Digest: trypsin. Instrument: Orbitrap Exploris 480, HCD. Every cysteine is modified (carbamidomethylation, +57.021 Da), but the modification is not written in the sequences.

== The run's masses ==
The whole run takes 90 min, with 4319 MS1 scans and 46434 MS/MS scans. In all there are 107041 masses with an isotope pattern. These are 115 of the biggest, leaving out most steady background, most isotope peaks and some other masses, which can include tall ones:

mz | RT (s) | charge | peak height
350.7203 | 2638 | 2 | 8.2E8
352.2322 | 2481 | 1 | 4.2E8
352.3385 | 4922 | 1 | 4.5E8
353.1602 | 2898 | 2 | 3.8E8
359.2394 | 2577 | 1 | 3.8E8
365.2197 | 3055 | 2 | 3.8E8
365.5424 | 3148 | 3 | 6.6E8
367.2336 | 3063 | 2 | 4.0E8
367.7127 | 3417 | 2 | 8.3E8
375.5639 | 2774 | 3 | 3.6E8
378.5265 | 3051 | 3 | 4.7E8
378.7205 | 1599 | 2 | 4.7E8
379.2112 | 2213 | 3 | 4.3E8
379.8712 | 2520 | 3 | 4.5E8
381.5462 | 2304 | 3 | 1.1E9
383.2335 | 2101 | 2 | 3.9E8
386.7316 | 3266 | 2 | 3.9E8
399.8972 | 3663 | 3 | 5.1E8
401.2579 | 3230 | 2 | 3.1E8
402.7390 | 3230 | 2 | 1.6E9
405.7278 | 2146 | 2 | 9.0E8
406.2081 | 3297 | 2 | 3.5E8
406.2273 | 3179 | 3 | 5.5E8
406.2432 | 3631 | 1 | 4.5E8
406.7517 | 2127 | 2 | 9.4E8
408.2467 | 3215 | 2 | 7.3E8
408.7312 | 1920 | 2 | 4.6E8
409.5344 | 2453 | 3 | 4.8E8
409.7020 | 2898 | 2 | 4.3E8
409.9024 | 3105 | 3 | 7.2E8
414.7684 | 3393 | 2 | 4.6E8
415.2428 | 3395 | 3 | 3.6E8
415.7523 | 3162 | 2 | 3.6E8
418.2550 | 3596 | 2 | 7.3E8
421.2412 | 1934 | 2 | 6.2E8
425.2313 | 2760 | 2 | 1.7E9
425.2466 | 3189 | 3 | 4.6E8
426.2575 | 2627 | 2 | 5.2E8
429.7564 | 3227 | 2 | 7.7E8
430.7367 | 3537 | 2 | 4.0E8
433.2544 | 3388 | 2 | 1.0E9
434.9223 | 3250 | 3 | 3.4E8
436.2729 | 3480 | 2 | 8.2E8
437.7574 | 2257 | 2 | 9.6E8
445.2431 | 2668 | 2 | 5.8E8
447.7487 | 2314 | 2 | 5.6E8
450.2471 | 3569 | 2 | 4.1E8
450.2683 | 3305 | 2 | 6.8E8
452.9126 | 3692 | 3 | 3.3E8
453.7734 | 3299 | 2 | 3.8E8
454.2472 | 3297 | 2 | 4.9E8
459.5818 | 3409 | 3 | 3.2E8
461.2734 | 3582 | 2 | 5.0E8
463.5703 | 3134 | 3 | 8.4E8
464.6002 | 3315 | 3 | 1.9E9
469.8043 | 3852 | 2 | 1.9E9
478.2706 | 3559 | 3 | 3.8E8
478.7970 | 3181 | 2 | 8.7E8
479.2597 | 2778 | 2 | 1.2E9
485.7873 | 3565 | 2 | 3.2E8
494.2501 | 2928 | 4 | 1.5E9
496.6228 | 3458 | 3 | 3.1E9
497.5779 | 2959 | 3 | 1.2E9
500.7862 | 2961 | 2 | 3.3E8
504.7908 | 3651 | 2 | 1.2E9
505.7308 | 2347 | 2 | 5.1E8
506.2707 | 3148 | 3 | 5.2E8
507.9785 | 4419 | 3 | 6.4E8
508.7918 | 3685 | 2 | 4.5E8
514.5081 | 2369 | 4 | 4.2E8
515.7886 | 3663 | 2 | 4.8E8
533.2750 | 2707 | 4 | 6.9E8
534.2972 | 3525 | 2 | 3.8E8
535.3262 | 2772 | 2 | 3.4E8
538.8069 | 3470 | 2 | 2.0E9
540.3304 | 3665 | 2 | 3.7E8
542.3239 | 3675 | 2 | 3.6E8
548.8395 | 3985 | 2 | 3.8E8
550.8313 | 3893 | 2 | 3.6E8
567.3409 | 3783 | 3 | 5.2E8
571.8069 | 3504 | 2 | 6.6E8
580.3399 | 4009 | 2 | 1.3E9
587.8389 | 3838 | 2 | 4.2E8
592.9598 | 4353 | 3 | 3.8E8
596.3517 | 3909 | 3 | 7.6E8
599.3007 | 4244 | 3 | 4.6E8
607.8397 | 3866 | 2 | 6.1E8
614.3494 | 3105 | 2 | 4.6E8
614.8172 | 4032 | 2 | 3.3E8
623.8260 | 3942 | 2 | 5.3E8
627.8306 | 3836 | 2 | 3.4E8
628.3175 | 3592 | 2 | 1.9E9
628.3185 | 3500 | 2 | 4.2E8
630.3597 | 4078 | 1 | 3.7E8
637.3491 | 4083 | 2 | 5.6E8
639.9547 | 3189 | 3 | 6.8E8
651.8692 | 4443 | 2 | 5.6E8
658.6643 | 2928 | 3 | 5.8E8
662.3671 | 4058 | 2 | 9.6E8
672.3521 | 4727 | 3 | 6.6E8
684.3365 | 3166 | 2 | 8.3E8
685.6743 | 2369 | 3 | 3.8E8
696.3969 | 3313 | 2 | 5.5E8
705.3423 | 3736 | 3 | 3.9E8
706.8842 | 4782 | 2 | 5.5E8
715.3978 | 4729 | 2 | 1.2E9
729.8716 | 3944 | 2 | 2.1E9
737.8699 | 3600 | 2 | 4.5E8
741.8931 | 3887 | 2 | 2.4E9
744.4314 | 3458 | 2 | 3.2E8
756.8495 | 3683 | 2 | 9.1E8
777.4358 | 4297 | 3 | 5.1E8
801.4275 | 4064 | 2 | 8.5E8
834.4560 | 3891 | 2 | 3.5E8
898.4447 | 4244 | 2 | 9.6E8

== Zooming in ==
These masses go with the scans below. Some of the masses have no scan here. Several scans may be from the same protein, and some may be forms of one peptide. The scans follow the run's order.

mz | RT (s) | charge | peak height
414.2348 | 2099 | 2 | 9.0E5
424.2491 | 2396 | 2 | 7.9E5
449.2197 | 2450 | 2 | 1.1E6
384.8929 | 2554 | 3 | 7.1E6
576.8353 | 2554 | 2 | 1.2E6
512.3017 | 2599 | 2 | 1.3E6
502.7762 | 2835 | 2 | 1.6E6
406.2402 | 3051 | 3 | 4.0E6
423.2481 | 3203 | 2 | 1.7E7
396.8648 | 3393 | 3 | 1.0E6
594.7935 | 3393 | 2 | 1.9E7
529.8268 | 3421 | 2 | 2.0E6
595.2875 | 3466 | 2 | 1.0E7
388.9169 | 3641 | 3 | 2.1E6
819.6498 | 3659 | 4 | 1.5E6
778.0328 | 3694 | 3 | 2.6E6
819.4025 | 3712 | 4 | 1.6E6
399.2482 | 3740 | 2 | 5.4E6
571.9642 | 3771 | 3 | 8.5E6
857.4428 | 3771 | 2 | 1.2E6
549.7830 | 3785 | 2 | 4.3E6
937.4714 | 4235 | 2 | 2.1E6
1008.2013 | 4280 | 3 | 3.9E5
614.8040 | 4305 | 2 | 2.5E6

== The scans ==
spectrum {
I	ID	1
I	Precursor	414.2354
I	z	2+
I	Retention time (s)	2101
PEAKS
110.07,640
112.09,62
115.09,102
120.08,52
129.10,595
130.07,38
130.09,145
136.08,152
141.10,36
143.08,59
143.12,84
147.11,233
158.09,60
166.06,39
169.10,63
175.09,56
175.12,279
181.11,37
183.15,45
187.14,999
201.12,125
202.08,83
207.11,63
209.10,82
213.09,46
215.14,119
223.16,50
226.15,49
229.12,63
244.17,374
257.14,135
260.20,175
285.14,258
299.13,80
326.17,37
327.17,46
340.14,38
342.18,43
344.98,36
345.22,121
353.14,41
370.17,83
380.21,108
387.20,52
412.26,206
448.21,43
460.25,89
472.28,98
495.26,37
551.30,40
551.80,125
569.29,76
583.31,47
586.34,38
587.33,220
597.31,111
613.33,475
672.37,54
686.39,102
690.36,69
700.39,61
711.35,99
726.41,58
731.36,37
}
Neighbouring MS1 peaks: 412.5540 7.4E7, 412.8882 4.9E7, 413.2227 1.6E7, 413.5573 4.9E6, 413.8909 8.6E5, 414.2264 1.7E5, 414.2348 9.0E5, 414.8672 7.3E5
Putative peptide: TLSNPAPK - 0.95
What each peak is:
ion	m/z
y1-18	129.10
y1-17	130.09
y1	147.11
a2	187.14
b2	215.14
y2-18	226.15
y2	244.17
int SNP	299.13
int SNPA	370.17
y4	412.26
b5-18	495.26
y6	613.33
y7	726.41

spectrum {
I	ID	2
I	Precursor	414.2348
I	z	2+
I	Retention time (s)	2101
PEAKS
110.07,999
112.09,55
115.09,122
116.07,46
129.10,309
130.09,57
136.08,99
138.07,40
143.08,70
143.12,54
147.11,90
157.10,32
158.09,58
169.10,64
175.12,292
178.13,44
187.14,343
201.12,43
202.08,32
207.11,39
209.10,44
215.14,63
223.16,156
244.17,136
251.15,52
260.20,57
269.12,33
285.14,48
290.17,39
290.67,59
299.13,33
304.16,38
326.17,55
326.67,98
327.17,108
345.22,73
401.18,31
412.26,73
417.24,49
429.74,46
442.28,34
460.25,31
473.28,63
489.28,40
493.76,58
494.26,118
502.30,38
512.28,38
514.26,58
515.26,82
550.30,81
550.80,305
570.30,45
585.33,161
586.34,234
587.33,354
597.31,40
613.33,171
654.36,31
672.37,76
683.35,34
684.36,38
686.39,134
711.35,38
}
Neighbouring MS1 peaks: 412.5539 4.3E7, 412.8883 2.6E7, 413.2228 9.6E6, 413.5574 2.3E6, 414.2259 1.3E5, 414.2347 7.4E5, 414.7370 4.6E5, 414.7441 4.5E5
Same precursor as scan 1 and at about the same time. The peaks in common include scan 1's b2, y1, y2, y4 and y6.
Putative peptide: TLSNPAPK - 0.90
What each peak is:
ion	m/z
y1-18	129.10
y1-17	130.09
y1	147.11
a2	187.14
b2	215.14
y2	244.17
y4	412.26
y6	613.33

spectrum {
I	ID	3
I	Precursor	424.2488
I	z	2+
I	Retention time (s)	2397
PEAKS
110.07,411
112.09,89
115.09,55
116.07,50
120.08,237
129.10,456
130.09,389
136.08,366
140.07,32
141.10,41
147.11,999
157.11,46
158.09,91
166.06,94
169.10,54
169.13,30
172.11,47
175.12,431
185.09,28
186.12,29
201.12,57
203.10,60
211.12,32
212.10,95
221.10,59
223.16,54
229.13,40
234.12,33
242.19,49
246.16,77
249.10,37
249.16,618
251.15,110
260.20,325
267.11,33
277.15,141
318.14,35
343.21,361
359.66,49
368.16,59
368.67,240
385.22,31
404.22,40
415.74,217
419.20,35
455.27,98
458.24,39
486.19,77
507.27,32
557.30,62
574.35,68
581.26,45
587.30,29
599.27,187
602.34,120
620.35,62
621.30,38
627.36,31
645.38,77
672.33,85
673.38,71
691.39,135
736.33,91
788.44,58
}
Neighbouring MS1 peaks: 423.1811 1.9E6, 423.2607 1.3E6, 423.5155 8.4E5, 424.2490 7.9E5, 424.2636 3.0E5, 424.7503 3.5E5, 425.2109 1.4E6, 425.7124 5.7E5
Putative peptide: RALNFAR - 0.99
What each peak is:
ion	m/z
imm(R-17)	112.09
imm(F)	120.08
y1-18	157.11
y1-17	158.09
y1	175.12
b2-17	211.12
y2-17	229.13
y2	246.16
p-17^2	415.74
b4	455.27
y4	507.27
a5	574.35
b5	602.34
y5	620.35
a6	645.38
b6	673.38
y6	691.39

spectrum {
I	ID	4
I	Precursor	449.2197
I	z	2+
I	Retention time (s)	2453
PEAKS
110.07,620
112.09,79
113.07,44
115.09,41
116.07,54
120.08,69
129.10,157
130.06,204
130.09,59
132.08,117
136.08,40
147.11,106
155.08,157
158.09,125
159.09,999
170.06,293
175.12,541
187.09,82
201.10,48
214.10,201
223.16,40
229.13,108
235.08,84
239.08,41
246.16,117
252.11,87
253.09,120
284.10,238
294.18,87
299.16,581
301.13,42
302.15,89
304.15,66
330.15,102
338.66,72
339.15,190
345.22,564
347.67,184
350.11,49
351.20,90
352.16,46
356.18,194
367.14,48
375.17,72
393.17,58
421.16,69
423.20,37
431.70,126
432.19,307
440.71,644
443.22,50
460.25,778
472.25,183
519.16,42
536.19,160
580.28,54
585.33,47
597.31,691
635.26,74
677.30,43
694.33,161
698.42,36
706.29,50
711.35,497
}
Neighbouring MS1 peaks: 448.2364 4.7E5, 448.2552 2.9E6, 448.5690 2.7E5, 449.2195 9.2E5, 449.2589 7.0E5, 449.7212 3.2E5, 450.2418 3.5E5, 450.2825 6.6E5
Putative peptide: WNHDVAR - 0.99
What each peak is:
ion	m/z
imm(H)	110.07
imm(R-17)	112.09
y1-17	158.09
imm(W)	159.09
y1	175.12
y2-17	229.13
y2	246.16
int NH	252.11
int HD	253.09
b2-17	284.10
y5^2	299.16
b2	301.13
y3	345.22
y6-17^2	347.67
int HDV	352.16
y6^2	356.18
int NHD	367.14
b3-17	421.16
int HDVA	423.20
p-17^2	440.71
y4-17	443.22
y4	460.25
b4-17	536.19
y5-17	580.28
y5	597.31
b5-17	635.26
y6-17	694.33
b6-17	706.29
y6	711.35

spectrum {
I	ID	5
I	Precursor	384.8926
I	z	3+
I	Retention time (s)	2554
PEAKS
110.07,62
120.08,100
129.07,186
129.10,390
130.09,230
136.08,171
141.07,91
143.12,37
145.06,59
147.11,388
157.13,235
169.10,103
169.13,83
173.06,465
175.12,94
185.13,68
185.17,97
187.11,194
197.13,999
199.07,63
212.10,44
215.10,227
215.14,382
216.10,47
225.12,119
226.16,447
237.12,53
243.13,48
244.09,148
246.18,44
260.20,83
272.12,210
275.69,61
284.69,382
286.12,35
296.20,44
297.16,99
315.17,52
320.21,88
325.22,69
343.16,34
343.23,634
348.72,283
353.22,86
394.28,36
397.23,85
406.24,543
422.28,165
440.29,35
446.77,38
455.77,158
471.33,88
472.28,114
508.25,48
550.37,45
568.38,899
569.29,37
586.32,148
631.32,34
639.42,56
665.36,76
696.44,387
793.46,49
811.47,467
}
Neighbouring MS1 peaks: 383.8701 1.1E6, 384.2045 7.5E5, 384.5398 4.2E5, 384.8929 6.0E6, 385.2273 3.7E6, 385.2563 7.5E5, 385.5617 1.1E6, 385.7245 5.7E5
Putative peptide: ELVDGAPKPVK - 0.99
What each peak is:
ion	m/z
int GA	129.07
y1-18	129.10
y1-17	130.09
int DG-28	145.06
y1	147.11
int AP	169.10
int PV-28	169.13
int DG	173.06
int VD-28	187.11
int PV	197.13
int VD	215.10
a2	215.14
b2-18	225.12
int PK	226.16
b2	243.13
int DGA	244.09
y2	246.18
int VDG	272.12
y5^2	284.69
y6^2	320.21
y3-18	325.22
int VDGA	343.16
y3	343.23
y7^2	348.72
y8-18^2	397.23
y8^2	406.24
int PKPV	422.28
y9-18^2	446.77
y9^2	455.77
y4	471.33
y5	568.38
y6	639.42
y7	696.44
y8-18	793.46
y8	811.47

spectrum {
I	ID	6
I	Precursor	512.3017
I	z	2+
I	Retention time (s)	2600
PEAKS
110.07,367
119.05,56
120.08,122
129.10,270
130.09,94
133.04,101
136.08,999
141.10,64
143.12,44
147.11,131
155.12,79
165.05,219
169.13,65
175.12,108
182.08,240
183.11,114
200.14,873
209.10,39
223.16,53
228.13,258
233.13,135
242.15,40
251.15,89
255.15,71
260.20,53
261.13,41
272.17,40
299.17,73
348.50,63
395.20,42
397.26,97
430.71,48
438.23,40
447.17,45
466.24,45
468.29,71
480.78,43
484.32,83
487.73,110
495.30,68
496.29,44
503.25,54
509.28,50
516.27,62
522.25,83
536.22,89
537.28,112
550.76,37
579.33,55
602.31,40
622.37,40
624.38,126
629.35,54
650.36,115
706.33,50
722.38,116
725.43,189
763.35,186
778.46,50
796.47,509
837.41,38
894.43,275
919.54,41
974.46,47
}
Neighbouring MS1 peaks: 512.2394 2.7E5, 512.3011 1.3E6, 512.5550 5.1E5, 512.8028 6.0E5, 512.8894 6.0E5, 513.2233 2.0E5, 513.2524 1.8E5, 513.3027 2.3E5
Putative peptide: NIATGVAHIK - 0.99
What each peak is:
ion	m/z
imm(H)	110.07
y1-18	129.10
y1-17	130.09
y1	147.11
a2	200.14
b2	228.13
y2	260.20
b3	299.17
y3	397.26
y4	468.29
y6	624.38
y7	725.43
y8-18	778.46
y8	796.47

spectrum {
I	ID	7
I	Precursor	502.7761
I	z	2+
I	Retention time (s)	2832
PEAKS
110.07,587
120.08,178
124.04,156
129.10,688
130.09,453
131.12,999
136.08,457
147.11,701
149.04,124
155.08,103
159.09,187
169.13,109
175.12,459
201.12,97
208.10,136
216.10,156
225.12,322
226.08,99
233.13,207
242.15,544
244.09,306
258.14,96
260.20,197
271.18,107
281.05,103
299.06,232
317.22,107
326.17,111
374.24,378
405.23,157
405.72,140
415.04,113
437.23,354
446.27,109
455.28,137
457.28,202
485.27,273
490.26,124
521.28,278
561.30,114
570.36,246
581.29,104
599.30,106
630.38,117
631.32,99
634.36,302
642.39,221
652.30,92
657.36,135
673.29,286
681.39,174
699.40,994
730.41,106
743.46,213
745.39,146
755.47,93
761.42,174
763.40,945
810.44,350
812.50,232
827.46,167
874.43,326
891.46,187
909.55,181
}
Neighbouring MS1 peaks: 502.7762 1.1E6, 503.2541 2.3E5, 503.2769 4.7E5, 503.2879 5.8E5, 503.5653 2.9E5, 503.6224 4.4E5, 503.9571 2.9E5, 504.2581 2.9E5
Putative peptide: GIAEM(+15.99)LLNK - 0.90
What each peak is:
ion	m/z
y1-18	129.10
y1-17	130.09
y1	147.11
b3	242.15
y3	374.24
y5-64	570.36
y5	634.36
y6-64	699.40
y6-18	745.39
y6	763.40

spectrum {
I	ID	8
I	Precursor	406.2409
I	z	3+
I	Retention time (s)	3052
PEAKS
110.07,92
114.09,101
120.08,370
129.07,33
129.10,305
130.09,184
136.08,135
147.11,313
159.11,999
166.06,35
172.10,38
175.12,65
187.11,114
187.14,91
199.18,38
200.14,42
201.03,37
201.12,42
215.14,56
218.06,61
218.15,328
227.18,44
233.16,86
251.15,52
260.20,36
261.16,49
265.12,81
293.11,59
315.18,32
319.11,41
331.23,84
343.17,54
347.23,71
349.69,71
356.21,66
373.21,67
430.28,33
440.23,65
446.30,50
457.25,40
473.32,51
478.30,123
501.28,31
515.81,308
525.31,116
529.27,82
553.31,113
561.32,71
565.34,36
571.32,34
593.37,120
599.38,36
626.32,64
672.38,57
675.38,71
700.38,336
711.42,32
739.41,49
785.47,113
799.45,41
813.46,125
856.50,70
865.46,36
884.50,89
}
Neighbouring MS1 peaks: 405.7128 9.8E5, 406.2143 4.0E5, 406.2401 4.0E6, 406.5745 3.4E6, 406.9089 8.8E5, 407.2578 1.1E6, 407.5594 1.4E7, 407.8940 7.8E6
Putative peptide: SVGREPIFIAK - 0.99
What each peak is:
ion	m/z
imm(F)	120.08
y1-18	129.10
y1-17	130.09
y1	147.11
a2	159.11
b2	187.11
y2-18	200.14
y2-17	201.12
y2	218.15
int IF-28	233.16
int IF	261.16
y3	331.23
int GRE	343.17
int GREP	440.23
y4	478.30
a5	501.28
y9^2	515.81
b5	529.27
y10^2	565.34
b6	626.32
a7	711.42
b7	739.41

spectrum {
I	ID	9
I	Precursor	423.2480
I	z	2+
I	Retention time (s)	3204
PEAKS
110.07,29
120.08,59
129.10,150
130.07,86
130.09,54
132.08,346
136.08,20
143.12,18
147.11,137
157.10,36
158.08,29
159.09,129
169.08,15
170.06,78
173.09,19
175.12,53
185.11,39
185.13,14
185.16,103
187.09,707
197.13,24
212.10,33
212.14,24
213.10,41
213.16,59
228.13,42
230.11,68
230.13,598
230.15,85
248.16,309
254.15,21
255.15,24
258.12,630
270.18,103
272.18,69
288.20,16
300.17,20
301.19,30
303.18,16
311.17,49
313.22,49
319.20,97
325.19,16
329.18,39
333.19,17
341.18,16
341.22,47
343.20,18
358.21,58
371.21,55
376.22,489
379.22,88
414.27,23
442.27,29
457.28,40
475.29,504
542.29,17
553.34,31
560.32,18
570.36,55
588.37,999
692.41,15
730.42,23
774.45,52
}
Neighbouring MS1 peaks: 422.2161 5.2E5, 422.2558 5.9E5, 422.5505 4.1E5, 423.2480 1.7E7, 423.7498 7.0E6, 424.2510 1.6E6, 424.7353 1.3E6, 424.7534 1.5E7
Putative peptide: AWLVGATK - 0.99
What each peak is:
ion	m/z
y1-18	129.10
y1-17	130.09
y1	147.11
int VG	157.10
imm(W)	159.09
int AT	173.09
int LV-28	185.16
int GAT-18	212.10
int LV	213.16
int VGA	228.13
int GAT	230.11
a2	230.13
y2-18	230.15
y2	248.16
b2	258.12
int LVG	270.18
int WL-28	272.18
int WL	300.17
y3-18	301.19
y3	319.20
int VGAT	329.18
int LVGA	341.22
y4-18	358.21
b3	371.21
y4	376.22
y7-17^2	379.22
y5-18	457.28
y5	475.29
y6-18	570.36
y6	588.37
y7	774.45

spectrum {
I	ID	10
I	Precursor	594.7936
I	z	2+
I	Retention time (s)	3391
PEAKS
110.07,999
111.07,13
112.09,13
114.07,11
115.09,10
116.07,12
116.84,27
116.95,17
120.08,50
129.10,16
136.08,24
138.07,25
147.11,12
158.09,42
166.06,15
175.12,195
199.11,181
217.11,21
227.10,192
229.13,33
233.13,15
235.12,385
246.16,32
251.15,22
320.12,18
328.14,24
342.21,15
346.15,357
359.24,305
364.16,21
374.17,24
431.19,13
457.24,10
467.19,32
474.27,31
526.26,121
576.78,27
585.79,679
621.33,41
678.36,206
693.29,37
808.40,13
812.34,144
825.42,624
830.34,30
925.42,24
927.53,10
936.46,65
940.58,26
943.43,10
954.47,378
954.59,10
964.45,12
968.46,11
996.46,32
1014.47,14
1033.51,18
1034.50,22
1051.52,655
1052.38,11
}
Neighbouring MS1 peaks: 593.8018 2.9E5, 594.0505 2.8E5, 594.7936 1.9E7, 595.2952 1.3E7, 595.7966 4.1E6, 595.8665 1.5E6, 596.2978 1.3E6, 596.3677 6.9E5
Putative peptide: HPEFGFDIAR - 0.99
What each peak is:
ion	m/z
imm(H)	110.07
imm(R-17)	112.09
imm(F)	120.08
y1-17	158.09
y1	175.12
int PE-28	199.11
b2-18	217.11
int PE	227.10
y2-17	229.13
b2	235.12
y2	246.16
int GFD	320.12
y3-17	342.21
b3-18	346.15
y3	359.24
b3	364.16
int PEF	374.17
int PEFG	431.19
y4-17	457.24
int FGFD	467.19
y4	474.27
y9^2	526.26
p-18^2	585.79
y5	621.33
y6	678.36
int PEFGFD	693.29
y7-17	808.40
b7-18	812.34
y7	825.42
b7	830.34
b8-18	925.42
y8-18	936.46
b8	943.43
y8	954.47
b9-18	996.46
b9	1014.47
y9-18	1033.51
y9-17	1034.50
y9	1051.52

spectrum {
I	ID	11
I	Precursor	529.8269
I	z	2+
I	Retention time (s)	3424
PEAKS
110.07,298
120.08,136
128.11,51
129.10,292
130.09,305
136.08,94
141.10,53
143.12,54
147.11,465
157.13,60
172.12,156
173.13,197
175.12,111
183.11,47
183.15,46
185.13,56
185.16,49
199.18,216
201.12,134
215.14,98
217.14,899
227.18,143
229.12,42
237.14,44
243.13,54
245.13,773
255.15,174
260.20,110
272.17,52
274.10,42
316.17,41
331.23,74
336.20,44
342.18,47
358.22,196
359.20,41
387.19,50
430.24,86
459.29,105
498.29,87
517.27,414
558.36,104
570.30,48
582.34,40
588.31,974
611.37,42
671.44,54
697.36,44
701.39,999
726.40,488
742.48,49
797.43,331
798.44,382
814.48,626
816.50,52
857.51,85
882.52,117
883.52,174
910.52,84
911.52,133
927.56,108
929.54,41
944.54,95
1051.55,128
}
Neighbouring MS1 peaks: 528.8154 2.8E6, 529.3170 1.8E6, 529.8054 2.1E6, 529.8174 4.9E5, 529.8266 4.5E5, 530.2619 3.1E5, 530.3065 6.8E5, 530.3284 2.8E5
Putative peptide: LEAALITVTK - 0.90
What each peak is:
ion	m/z
y1-18	129.10
y1-17	130.09
y1	147.11
a2	215.14
b2	243.13
y5-18^2	272.17
b5	498.29
b6	611.37
y8	816.50
y9-18	927.56

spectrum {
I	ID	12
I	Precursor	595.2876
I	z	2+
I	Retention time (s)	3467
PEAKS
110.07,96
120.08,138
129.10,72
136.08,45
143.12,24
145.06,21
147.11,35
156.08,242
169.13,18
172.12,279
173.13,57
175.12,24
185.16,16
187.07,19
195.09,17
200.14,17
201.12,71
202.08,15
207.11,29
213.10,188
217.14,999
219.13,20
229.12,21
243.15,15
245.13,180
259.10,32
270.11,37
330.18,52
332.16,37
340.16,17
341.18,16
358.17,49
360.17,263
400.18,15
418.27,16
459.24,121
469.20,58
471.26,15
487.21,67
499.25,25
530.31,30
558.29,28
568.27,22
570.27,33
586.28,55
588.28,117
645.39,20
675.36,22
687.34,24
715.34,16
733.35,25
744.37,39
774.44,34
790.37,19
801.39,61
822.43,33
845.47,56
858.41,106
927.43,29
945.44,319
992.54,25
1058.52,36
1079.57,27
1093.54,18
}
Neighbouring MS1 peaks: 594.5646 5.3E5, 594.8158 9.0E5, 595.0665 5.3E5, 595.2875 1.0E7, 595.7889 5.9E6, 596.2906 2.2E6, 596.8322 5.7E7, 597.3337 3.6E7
Putative peptide: MLSGGGVEVFGH - 0.99
What each peak is:
ion	m/z
imm(H)	110.07
imm(F)	120.08
int SG	145.06
y1	156.08
int LS-28	173.13
y2-18	195.09
int LS	201.12
int SGG	202.08
y2	213.10
a2	217.14
int VE	229.12
b2	245.13
int SGGG	259.10
b3	332.16
y3	360.17
y4	459.24
y5-18	570.27
p-18^2	586.28
y5	588.28
y6	687.34
y7	744.37
y8	801.39
y9	858.41
y10-18	927.43
y10	945.44
y11	1058.52

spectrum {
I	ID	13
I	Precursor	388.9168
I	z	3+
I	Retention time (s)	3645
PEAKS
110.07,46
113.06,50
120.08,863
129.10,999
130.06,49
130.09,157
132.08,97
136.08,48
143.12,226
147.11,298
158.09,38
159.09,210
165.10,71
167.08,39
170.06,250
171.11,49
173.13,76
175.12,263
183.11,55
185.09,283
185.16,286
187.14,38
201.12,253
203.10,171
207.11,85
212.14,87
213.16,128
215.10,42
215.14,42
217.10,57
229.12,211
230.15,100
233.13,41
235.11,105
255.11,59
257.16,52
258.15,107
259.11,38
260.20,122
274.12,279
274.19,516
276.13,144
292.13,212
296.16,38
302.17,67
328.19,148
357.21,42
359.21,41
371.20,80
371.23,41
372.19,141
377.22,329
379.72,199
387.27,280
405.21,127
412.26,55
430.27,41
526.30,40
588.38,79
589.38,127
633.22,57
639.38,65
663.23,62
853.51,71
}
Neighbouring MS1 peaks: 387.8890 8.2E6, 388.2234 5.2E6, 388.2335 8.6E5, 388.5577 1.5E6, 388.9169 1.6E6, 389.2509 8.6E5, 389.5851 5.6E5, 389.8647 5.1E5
Putative peptide: VLVTLLHELK - 0.90
What each peak is:
ion	m/z
imm(H)	110.07
y1-18	129.10
y1-17	130.09
y1	147.11
a2	185.16
b2	213.16
y2	260.20
y3-18	371.23
y4	526.30
y5	639.38
y7	853.51

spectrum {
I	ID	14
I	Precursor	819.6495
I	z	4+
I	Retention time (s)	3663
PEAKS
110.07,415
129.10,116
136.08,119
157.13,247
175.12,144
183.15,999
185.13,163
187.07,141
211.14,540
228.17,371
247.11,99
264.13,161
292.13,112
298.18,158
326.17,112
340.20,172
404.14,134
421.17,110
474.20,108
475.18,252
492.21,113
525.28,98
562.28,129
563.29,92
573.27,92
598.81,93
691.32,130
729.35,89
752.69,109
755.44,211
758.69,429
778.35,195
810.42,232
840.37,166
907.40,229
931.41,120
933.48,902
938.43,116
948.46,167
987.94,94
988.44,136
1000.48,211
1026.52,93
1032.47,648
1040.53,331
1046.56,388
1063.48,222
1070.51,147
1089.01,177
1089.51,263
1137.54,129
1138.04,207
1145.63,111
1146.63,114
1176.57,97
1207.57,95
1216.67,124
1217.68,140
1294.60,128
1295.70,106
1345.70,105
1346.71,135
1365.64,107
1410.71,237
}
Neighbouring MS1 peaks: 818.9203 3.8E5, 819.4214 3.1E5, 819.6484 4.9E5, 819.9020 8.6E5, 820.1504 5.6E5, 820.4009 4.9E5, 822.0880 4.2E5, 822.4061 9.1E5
Putative peptide: EHGPFGASGVGEAPLTSPHASIIN(+0.98)GITDACGVR - 0.90
What each peak is:
ion	m/z
imm(H)	110.07
y1	175.12
y5	562.28
y7	778.35
b9	840.37
y9	948.46
y20^2	1040.53
y10	1063.48
y11	1176.57

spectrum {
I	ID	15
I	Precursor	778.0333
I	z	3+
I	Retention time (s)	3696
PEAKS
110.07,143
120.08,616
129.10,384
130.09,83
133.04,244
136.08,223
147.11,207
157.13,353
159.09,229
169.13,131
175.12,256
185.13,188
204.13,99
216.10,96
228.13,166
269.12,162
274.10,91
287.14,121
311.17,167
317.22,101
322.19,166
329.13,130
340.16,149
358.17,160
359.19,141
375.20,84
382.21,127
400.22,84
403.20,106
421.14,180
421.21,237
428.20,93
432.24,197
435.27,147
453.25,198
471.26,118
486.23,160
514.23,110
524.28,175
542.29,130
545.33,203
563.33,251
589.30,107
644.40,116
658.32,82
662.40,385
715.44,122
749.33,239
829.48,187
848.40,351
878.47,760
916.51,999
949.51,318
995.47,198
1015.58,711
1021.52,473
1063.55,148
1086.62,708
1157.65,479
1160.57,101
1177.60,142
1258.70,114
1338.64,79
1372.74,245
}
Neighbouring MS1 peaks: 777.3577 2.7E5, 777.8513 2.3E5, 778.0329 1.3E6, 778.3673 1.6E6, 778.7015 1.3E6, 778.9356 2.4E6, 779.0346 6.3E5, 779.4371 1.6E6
Putative peptide: KYEPACVFCNNATDVQIFR - 0.99
What each peak is:
ion	m/z
imm(F)	120.08
imm(C(cam))	133.04
imm(Y)	136.08
y1	175.12
int NAT-18	269.12
int NAT	287.14
y2	322.19
int PAC	329.13
b3-18	403.20
b3	421.21
int PACV	428.20
y3	435.27
y4	563.33
b5	589.30
y5	662.40
b6	749.33
b7	848.40
y7	878.47
y8	949.51
b8	995.47
y9	1063.55
y10-17	1160.57
y10	1177.60

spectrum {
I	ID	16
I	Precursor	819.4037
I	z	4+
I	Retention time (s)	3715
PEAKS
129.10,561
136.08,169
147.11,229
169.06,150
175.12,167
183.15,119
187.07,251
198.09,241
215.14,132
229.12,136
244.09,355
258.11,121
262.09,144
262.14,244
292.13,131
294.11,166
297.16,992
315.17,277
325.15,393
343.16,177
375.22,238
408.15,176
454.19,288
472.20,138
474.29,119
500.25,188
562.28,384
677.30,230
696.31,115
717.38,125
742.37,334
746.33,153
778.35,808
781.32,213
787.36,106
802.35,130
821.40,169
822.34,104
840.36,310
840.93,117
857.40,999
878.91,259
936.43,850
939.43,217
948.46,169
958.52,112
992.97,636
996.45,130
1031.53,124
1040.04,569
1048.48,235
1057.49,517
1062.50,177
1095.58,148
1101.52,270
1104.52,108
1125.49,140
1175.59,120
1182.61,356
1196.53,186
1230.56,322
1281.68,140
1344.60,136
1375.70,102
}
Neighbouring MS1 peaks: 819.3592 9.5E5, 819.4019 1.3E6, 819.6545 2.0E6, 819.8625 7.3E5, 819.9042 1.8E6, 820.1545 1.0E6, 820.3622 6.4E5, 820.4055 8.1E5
Compared with scan 14, this peptide measures about 0.98 Da lighter. Recurring here: scan 14's b9, y1, y5, y7 and y9. Moved by the same mass, divided by the ion's charge: scan 14's y10 to 1062.50, y11 to 1175.59, y20^2 to 1040.04.
Putative peptide: EHGPFGASGVGEAPLTSPHASIINGITDACGVR - 0.90
What each peak is:
ion	m/z
y1	175.12
int GEA	258.11
int ASGV	315.17
y5	562.28
y6	677.30
b7	696.31
y7	778.35
b9	840.36
y16^2	840.93
b10	939.43
y9	948.46
b11	996.45
y20-17^2	1031.53
y20^2	1040.04
y10	1062.50
b12	1125.49
y11	1175.59
b13	1196.53
y13	1375.70
Probable co-eluting peptide: EGGVEIDDCAEVSHQINEVLDK, 3+, precursor 819.38. Ions: y1 147.11, b2 187.07, b3 244.09, y2 262.14, b4 343.16, y3 375.22, b5 472.20, y4 474.29, y8 958.52, y9 1095.58, y10 1182.61, y11 1281.68

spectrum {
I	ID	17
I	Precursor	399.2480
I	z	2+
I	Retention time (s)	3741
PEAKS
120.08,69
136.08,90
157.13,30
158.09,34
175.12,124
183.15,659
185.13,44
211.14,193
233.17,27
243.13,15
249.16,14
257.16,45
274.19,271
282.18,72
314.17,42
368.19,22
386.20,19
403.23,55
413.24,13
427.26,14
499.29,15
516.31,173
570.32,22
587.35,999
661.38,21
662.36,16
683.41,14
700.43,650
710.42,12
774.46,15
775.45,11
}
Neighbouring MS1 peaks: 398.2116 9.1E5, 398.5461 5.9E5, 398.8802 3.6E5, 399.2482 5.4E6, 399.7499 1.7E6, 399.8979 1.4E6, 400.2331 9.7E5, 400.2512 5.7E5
Putative peptide: IPAIDLR - 0.40; PIAIDLR - 0.20
These differ by one swap of neighbours.
What each peak is (best match):
ion	m/z
int AI-28	157.13
y1-17	158.09
y1	175.12
a2	183.15
int AI	185.13
b2	211.14
b3	282.18
y3-17	386.20
y3	403.23
int AIDL	413.24
y4-17	499.29
y4	516.31
y5-17	570.32
y5	587.35

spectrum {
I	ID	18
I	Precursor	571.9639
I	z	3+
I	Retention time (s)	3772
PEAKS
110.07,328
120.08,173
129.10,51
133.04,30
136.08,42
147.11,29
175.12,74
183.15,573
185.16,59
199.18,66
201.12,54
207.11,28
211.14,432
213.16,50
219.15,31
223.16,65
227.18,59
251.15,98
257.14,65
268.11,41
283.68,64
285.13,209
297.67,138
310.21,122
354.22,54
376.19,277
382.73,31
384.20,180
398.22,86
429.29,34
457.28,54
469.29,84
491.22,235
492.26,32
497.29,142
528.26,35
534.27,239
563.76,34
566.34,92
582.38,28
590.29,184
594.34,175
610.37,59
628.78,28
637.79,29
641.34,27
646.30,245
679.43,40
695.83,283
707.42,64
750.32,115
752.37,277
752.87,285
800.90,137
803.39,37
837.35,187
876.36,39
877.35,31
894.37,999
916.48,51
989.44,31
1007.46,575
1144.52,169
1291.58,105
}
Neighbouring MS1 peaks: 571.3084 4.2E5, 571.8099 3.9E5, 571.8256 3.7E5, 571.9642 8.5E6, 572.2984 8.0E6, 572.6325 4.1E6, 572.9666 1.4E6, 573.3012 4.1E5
Putative peptide: LPLVFHLGSCVDNSR - 0.99
What each peak is:
ion	m/z
imm(H)	110.07
imm(F)	120.08
imm(C(cam))	133.04
y1	175.12
a2	183.15
int LV-28	185.16
b2	211.14
int LV	213.16
int HL-28	223.16
int HL	251.15
int FH-28	257.14
int FH	285.13
int PLV	310.21
b6^2	354.22
y3	376.19
int VFH	384.20
int FHL	398.22
int PLVF	457.28
y4	491.22
int LVFH	497.29
y14^3	534.27
y10-18^2	563.76
y5	590.29
int PLVFH	594.34
y11^2	646.30
a6	679.43
y12^2	695.83
b6	707.42
y6	750.32
y13^2	752.37
y13^2 13C	752.87
y14^2	800.90
y7	837.35
y8-18	876.36
y8	894.37
y9-18	989.44
y9	1007.46
y10	1144.52
y11	1291.58

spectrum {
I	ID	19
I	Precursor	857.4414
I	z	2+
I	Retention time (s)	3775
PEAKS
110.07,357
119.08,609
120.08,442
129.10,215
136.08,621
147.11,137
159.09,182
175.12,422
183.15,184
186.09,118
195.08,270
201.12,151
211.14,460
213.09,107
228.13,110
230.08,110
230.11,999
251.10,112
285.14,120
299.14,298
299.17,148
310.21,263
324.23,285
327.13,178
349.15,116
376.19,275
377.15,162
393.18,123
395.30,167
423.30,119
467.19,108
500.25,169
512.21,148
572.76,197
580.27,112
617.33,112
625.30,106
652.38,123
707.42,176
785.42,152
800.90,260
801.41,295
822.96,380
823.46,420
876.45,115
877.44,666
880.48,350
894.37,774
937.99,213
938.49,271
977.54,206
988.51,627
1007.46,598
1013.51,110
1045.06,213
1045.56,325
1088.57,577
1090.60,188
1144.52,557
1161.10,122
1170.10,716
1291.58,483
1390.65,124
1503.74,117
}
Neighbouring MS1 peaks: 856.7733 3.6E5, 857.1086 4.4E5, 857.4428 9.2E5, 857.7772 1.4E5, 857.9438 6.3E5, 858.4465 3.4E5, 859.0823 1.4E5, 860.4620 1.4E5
The same neutral mass as scan 18, in a different charge state and at about the same time. Shared peaks include scan 18's b6, y1, y3, y8, y9, y10, y11 and y14^2.
Putative peptide: LPLVFHLGSCVDNSR - 0.99
What each peak is:
ion	m/z
imm(H)	110.07
imm(F)	120.08
y1	175.12
a2	183.15
b2	211.14
int PLV	310.21
b3	324.23
y3	376.19
a4	395.30
b4	423.30
y10^2	572.76
b6	707.42
y14^2	800.90
y8	894.37
y9	1007.46
y10	1144.52
y11	1291.58
y12	1390.65
y13	1503.74

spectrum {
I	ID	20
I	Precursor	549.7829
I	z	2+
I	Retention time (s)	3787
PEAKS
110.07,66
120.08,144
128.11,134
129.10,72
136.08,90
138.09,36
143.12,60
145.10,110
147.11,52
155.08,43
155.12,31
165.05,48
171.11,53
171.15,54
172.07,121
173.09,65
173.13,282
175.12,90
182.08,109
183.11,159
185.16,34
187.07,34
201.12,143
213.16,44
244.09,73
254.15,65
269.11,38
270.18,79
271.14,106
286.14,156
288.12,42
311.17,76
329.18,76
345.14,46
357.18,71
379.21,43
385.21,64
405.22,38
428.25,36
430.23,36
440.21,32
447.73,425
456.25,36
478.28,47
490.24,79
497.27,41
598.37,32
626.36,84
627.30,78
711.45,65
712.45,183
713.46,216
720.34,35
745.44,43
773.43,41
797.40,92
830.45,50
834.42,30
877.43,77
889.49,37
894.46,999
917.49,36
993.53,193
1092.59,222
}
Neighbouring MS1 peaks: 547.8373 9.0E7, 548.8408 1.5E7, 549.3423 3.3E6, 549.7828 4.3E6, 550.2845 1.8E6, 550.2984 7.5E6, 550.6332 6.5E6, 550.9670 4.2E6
Putative peptide: unassigned
Seems to contain ions of: VTADGIVVPGLHWER, 3+, precursor 550.30. Ions: y1 175.12, b2 201.12, y3 490.24, y4 627.30, y6 797.40, y7 894.46, y8 993.53, y9 1092.59

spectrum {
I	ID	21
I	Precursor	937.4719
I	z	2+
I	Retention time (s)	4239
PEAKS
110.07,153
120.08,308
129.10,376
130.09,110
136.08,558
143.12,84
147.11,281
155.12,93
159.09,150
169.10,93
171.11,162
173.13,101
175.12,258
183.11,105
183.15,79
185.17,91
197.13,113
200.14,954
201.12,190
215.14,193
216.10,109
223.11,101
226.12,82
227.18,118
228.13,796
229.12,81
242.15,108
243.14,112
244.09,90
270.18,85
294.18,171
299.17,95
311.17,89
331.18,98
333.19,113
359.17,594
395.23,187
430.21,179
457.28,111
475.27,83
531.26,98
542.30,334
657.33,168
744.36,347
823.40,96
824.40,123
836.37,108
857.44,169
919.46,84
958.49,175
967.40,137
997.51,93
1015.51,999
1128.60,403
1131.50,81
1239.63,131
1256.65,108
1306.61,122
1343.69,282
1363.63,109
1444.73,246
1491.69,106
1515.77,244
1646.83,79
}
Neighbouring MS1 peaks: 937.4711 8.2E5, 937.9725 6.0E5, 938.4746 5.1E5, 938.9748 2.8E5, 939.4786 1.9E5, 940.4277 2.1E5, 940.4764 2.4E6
Putative peptide: NLMATSQIGTLSDFTFK - 0.99
What each peak is:
ion	m/z
imm(F)	120.08
y1-18	129.10
y1-17	130.09
int IG-28	143.12
y1	147.11
int IG	171.11
int LS-28	173.13
int LS-18	183.11
int TL-18	197.13
a2	200.14
int LS	201.12
int TL	215.14
int SQ	216.10
b2	228.13
int QI	242.15
y2	294.18
int QIG	299.17
a3	331.18
b3	359.17
y3	395.23
b4	430.21
b5	531.26
y4	542.30
y5	657.33
y6	744.36
y7	857.44
y8	958.49
y9-18	997.51
y9	1015.51
y10	1128.60
y11-17	1239.63
y11	1256.65
y12	1343.69
y13	1444.73
y14	1515.77

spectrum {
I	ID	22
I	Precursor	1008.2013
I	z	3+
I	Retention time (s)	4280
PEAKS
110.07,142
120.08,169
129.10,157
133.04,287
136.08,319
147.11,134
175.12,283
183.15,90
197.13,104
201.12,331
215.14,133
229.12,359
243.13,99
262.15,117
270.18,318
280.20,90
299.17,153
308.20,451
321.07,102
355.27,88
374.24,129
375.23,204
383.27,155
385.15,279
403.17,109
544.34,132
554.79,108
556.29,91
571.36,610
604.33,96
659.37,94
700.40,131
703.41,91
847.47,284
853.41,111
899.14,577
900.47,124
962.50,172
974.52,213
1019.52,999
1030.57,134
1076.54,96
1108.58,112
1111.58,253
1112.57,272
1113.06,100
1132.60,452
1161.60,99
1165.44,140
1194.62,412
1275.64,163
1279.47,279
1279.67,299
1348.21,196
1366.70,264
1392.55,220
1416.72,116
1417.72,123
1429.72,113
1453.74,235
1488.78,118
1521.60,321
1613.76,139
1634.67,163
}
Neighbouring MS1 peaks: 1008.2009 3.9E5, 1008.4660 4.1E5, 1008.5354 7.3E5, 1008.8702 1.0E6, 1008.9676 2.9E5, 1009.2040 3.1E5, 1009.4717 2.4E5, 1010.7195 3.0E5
Putative peptide: EVVPPIPGIQYQNVYTLHSLDDAVNIK - 0.90
What each peak is:
ion	m/z
imm(H)	110.07
y1-18	129.10
imm(Y)	136.08
y1	147.11
a2	201.12
b2	229.12
int GIQ	299.17
int PPI	308.20
y3	374.24
y5	544.34
y10^2	556.29
y11-17^2	604.33
y6	659.37
y24^3	899.14
y9	974.52
y19-18^2	1108.58
y10	1111.58
y10 13C	1112.57
y21^2	1194.62
b23^2	1275.64
y24^2	1348.21
b26-18^2	1429.72
y13	1488.78

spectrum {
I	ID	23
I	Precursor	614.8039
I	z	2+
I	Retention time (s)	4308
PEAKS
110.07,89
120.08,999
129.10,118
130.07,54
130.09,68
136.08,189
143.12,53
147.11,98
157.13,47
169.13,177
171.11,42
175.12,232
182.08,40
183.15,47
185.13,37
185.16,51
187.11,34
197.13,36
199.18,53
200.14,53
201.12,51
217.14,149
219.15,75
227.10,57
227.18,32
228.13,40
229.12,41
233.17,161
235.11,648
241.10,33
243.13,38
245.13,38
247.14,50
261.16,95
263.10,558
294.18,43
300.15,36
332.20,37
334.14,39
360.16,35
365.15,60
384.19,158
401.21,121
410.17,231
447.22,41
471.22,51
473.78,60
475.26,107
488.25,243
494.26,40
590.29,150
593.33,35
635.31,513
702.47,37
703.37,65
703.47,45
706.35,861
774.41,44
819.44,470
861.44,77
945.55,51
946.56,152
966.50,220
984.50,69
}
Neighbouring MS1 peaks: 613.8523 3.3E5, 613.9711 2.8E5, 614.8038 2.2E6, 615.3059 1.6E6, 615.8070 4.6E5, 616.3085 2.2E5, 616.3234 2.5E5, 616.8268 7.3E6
Putative peptide: DFFLAFSPER - 0.99
From: Nucleotide sugar dehydrogenase (GQ588_13375, A0A857DMD6)
What each peak is:
ion	m/z
imm(F)	120.08
int LA-28	157.13
y1	175.12
int LA	185.13
int PE	227.10
int FL-28	233.17
a2	235.11
int FL	261.16
b2	263.10
int FLA	332.20
y3-17	384.19
y3	401.21
b3	410.17
y4-17	471.22
y4	488.25
y5	635.31
y6	706.35
y7	819.44
y8	966.50

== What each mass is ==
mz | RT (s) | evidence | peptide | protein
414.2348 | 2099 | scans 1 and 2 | TLSNPAPK | -
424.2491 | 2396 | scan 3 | RALNFAR | -
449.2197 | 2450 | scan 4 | WNHDVAR | -
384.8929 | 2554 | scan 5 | ELVDGAPKPVK | -
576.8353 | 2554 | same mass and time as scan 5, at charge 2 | ELVDGAPKPVK | -
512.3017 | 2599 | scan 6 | NIATGVAHIK | -
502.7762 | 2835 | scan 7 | GIAEM(+15.99)LLNK | -
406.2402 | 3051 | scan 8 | SVGREPIFIAK | -
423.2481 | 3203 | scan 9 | AWLVGATK | -
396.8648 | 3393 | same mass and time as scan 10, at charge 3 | HPEFGFDIAR | -
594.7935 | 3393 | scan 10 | HPEFGFDIAR | -
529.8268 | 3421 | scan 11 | LEAALITVTK | -
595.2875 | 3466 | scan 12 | MLSGGGVEVFGH | -
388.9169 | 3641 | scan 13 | VLVTLLHELK | -
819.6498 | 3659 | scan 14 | EHGPFGASGVGEAPLTSPHASIIN(+0.98)GITDACGVR | -
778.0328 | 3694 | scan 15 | KYEPACVFCNNATDVQIFR | -
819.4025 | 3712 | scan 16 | EHGPFGASGVGEAPLTSPHASIINGITDACGVR | -
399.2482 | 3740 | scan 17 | IPAIDLR (only a guess) | -
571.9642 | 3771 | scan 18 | LPLVFHLGSCVDNSR | -
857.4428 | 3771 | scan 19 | LPLVFHLGSCVDNSR | -
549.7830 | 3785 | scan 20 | unknown | -
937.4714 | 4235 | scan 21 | NLMATSQIGTLSDFTFK | -
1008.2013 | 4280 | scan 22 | EVVPPIPGIQYQNVYTLHSLDDAVNIK | -
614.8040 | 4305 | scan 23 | DFFLAFSPER | Nucleotide sugar dehydrogenase (A0A857DMD6)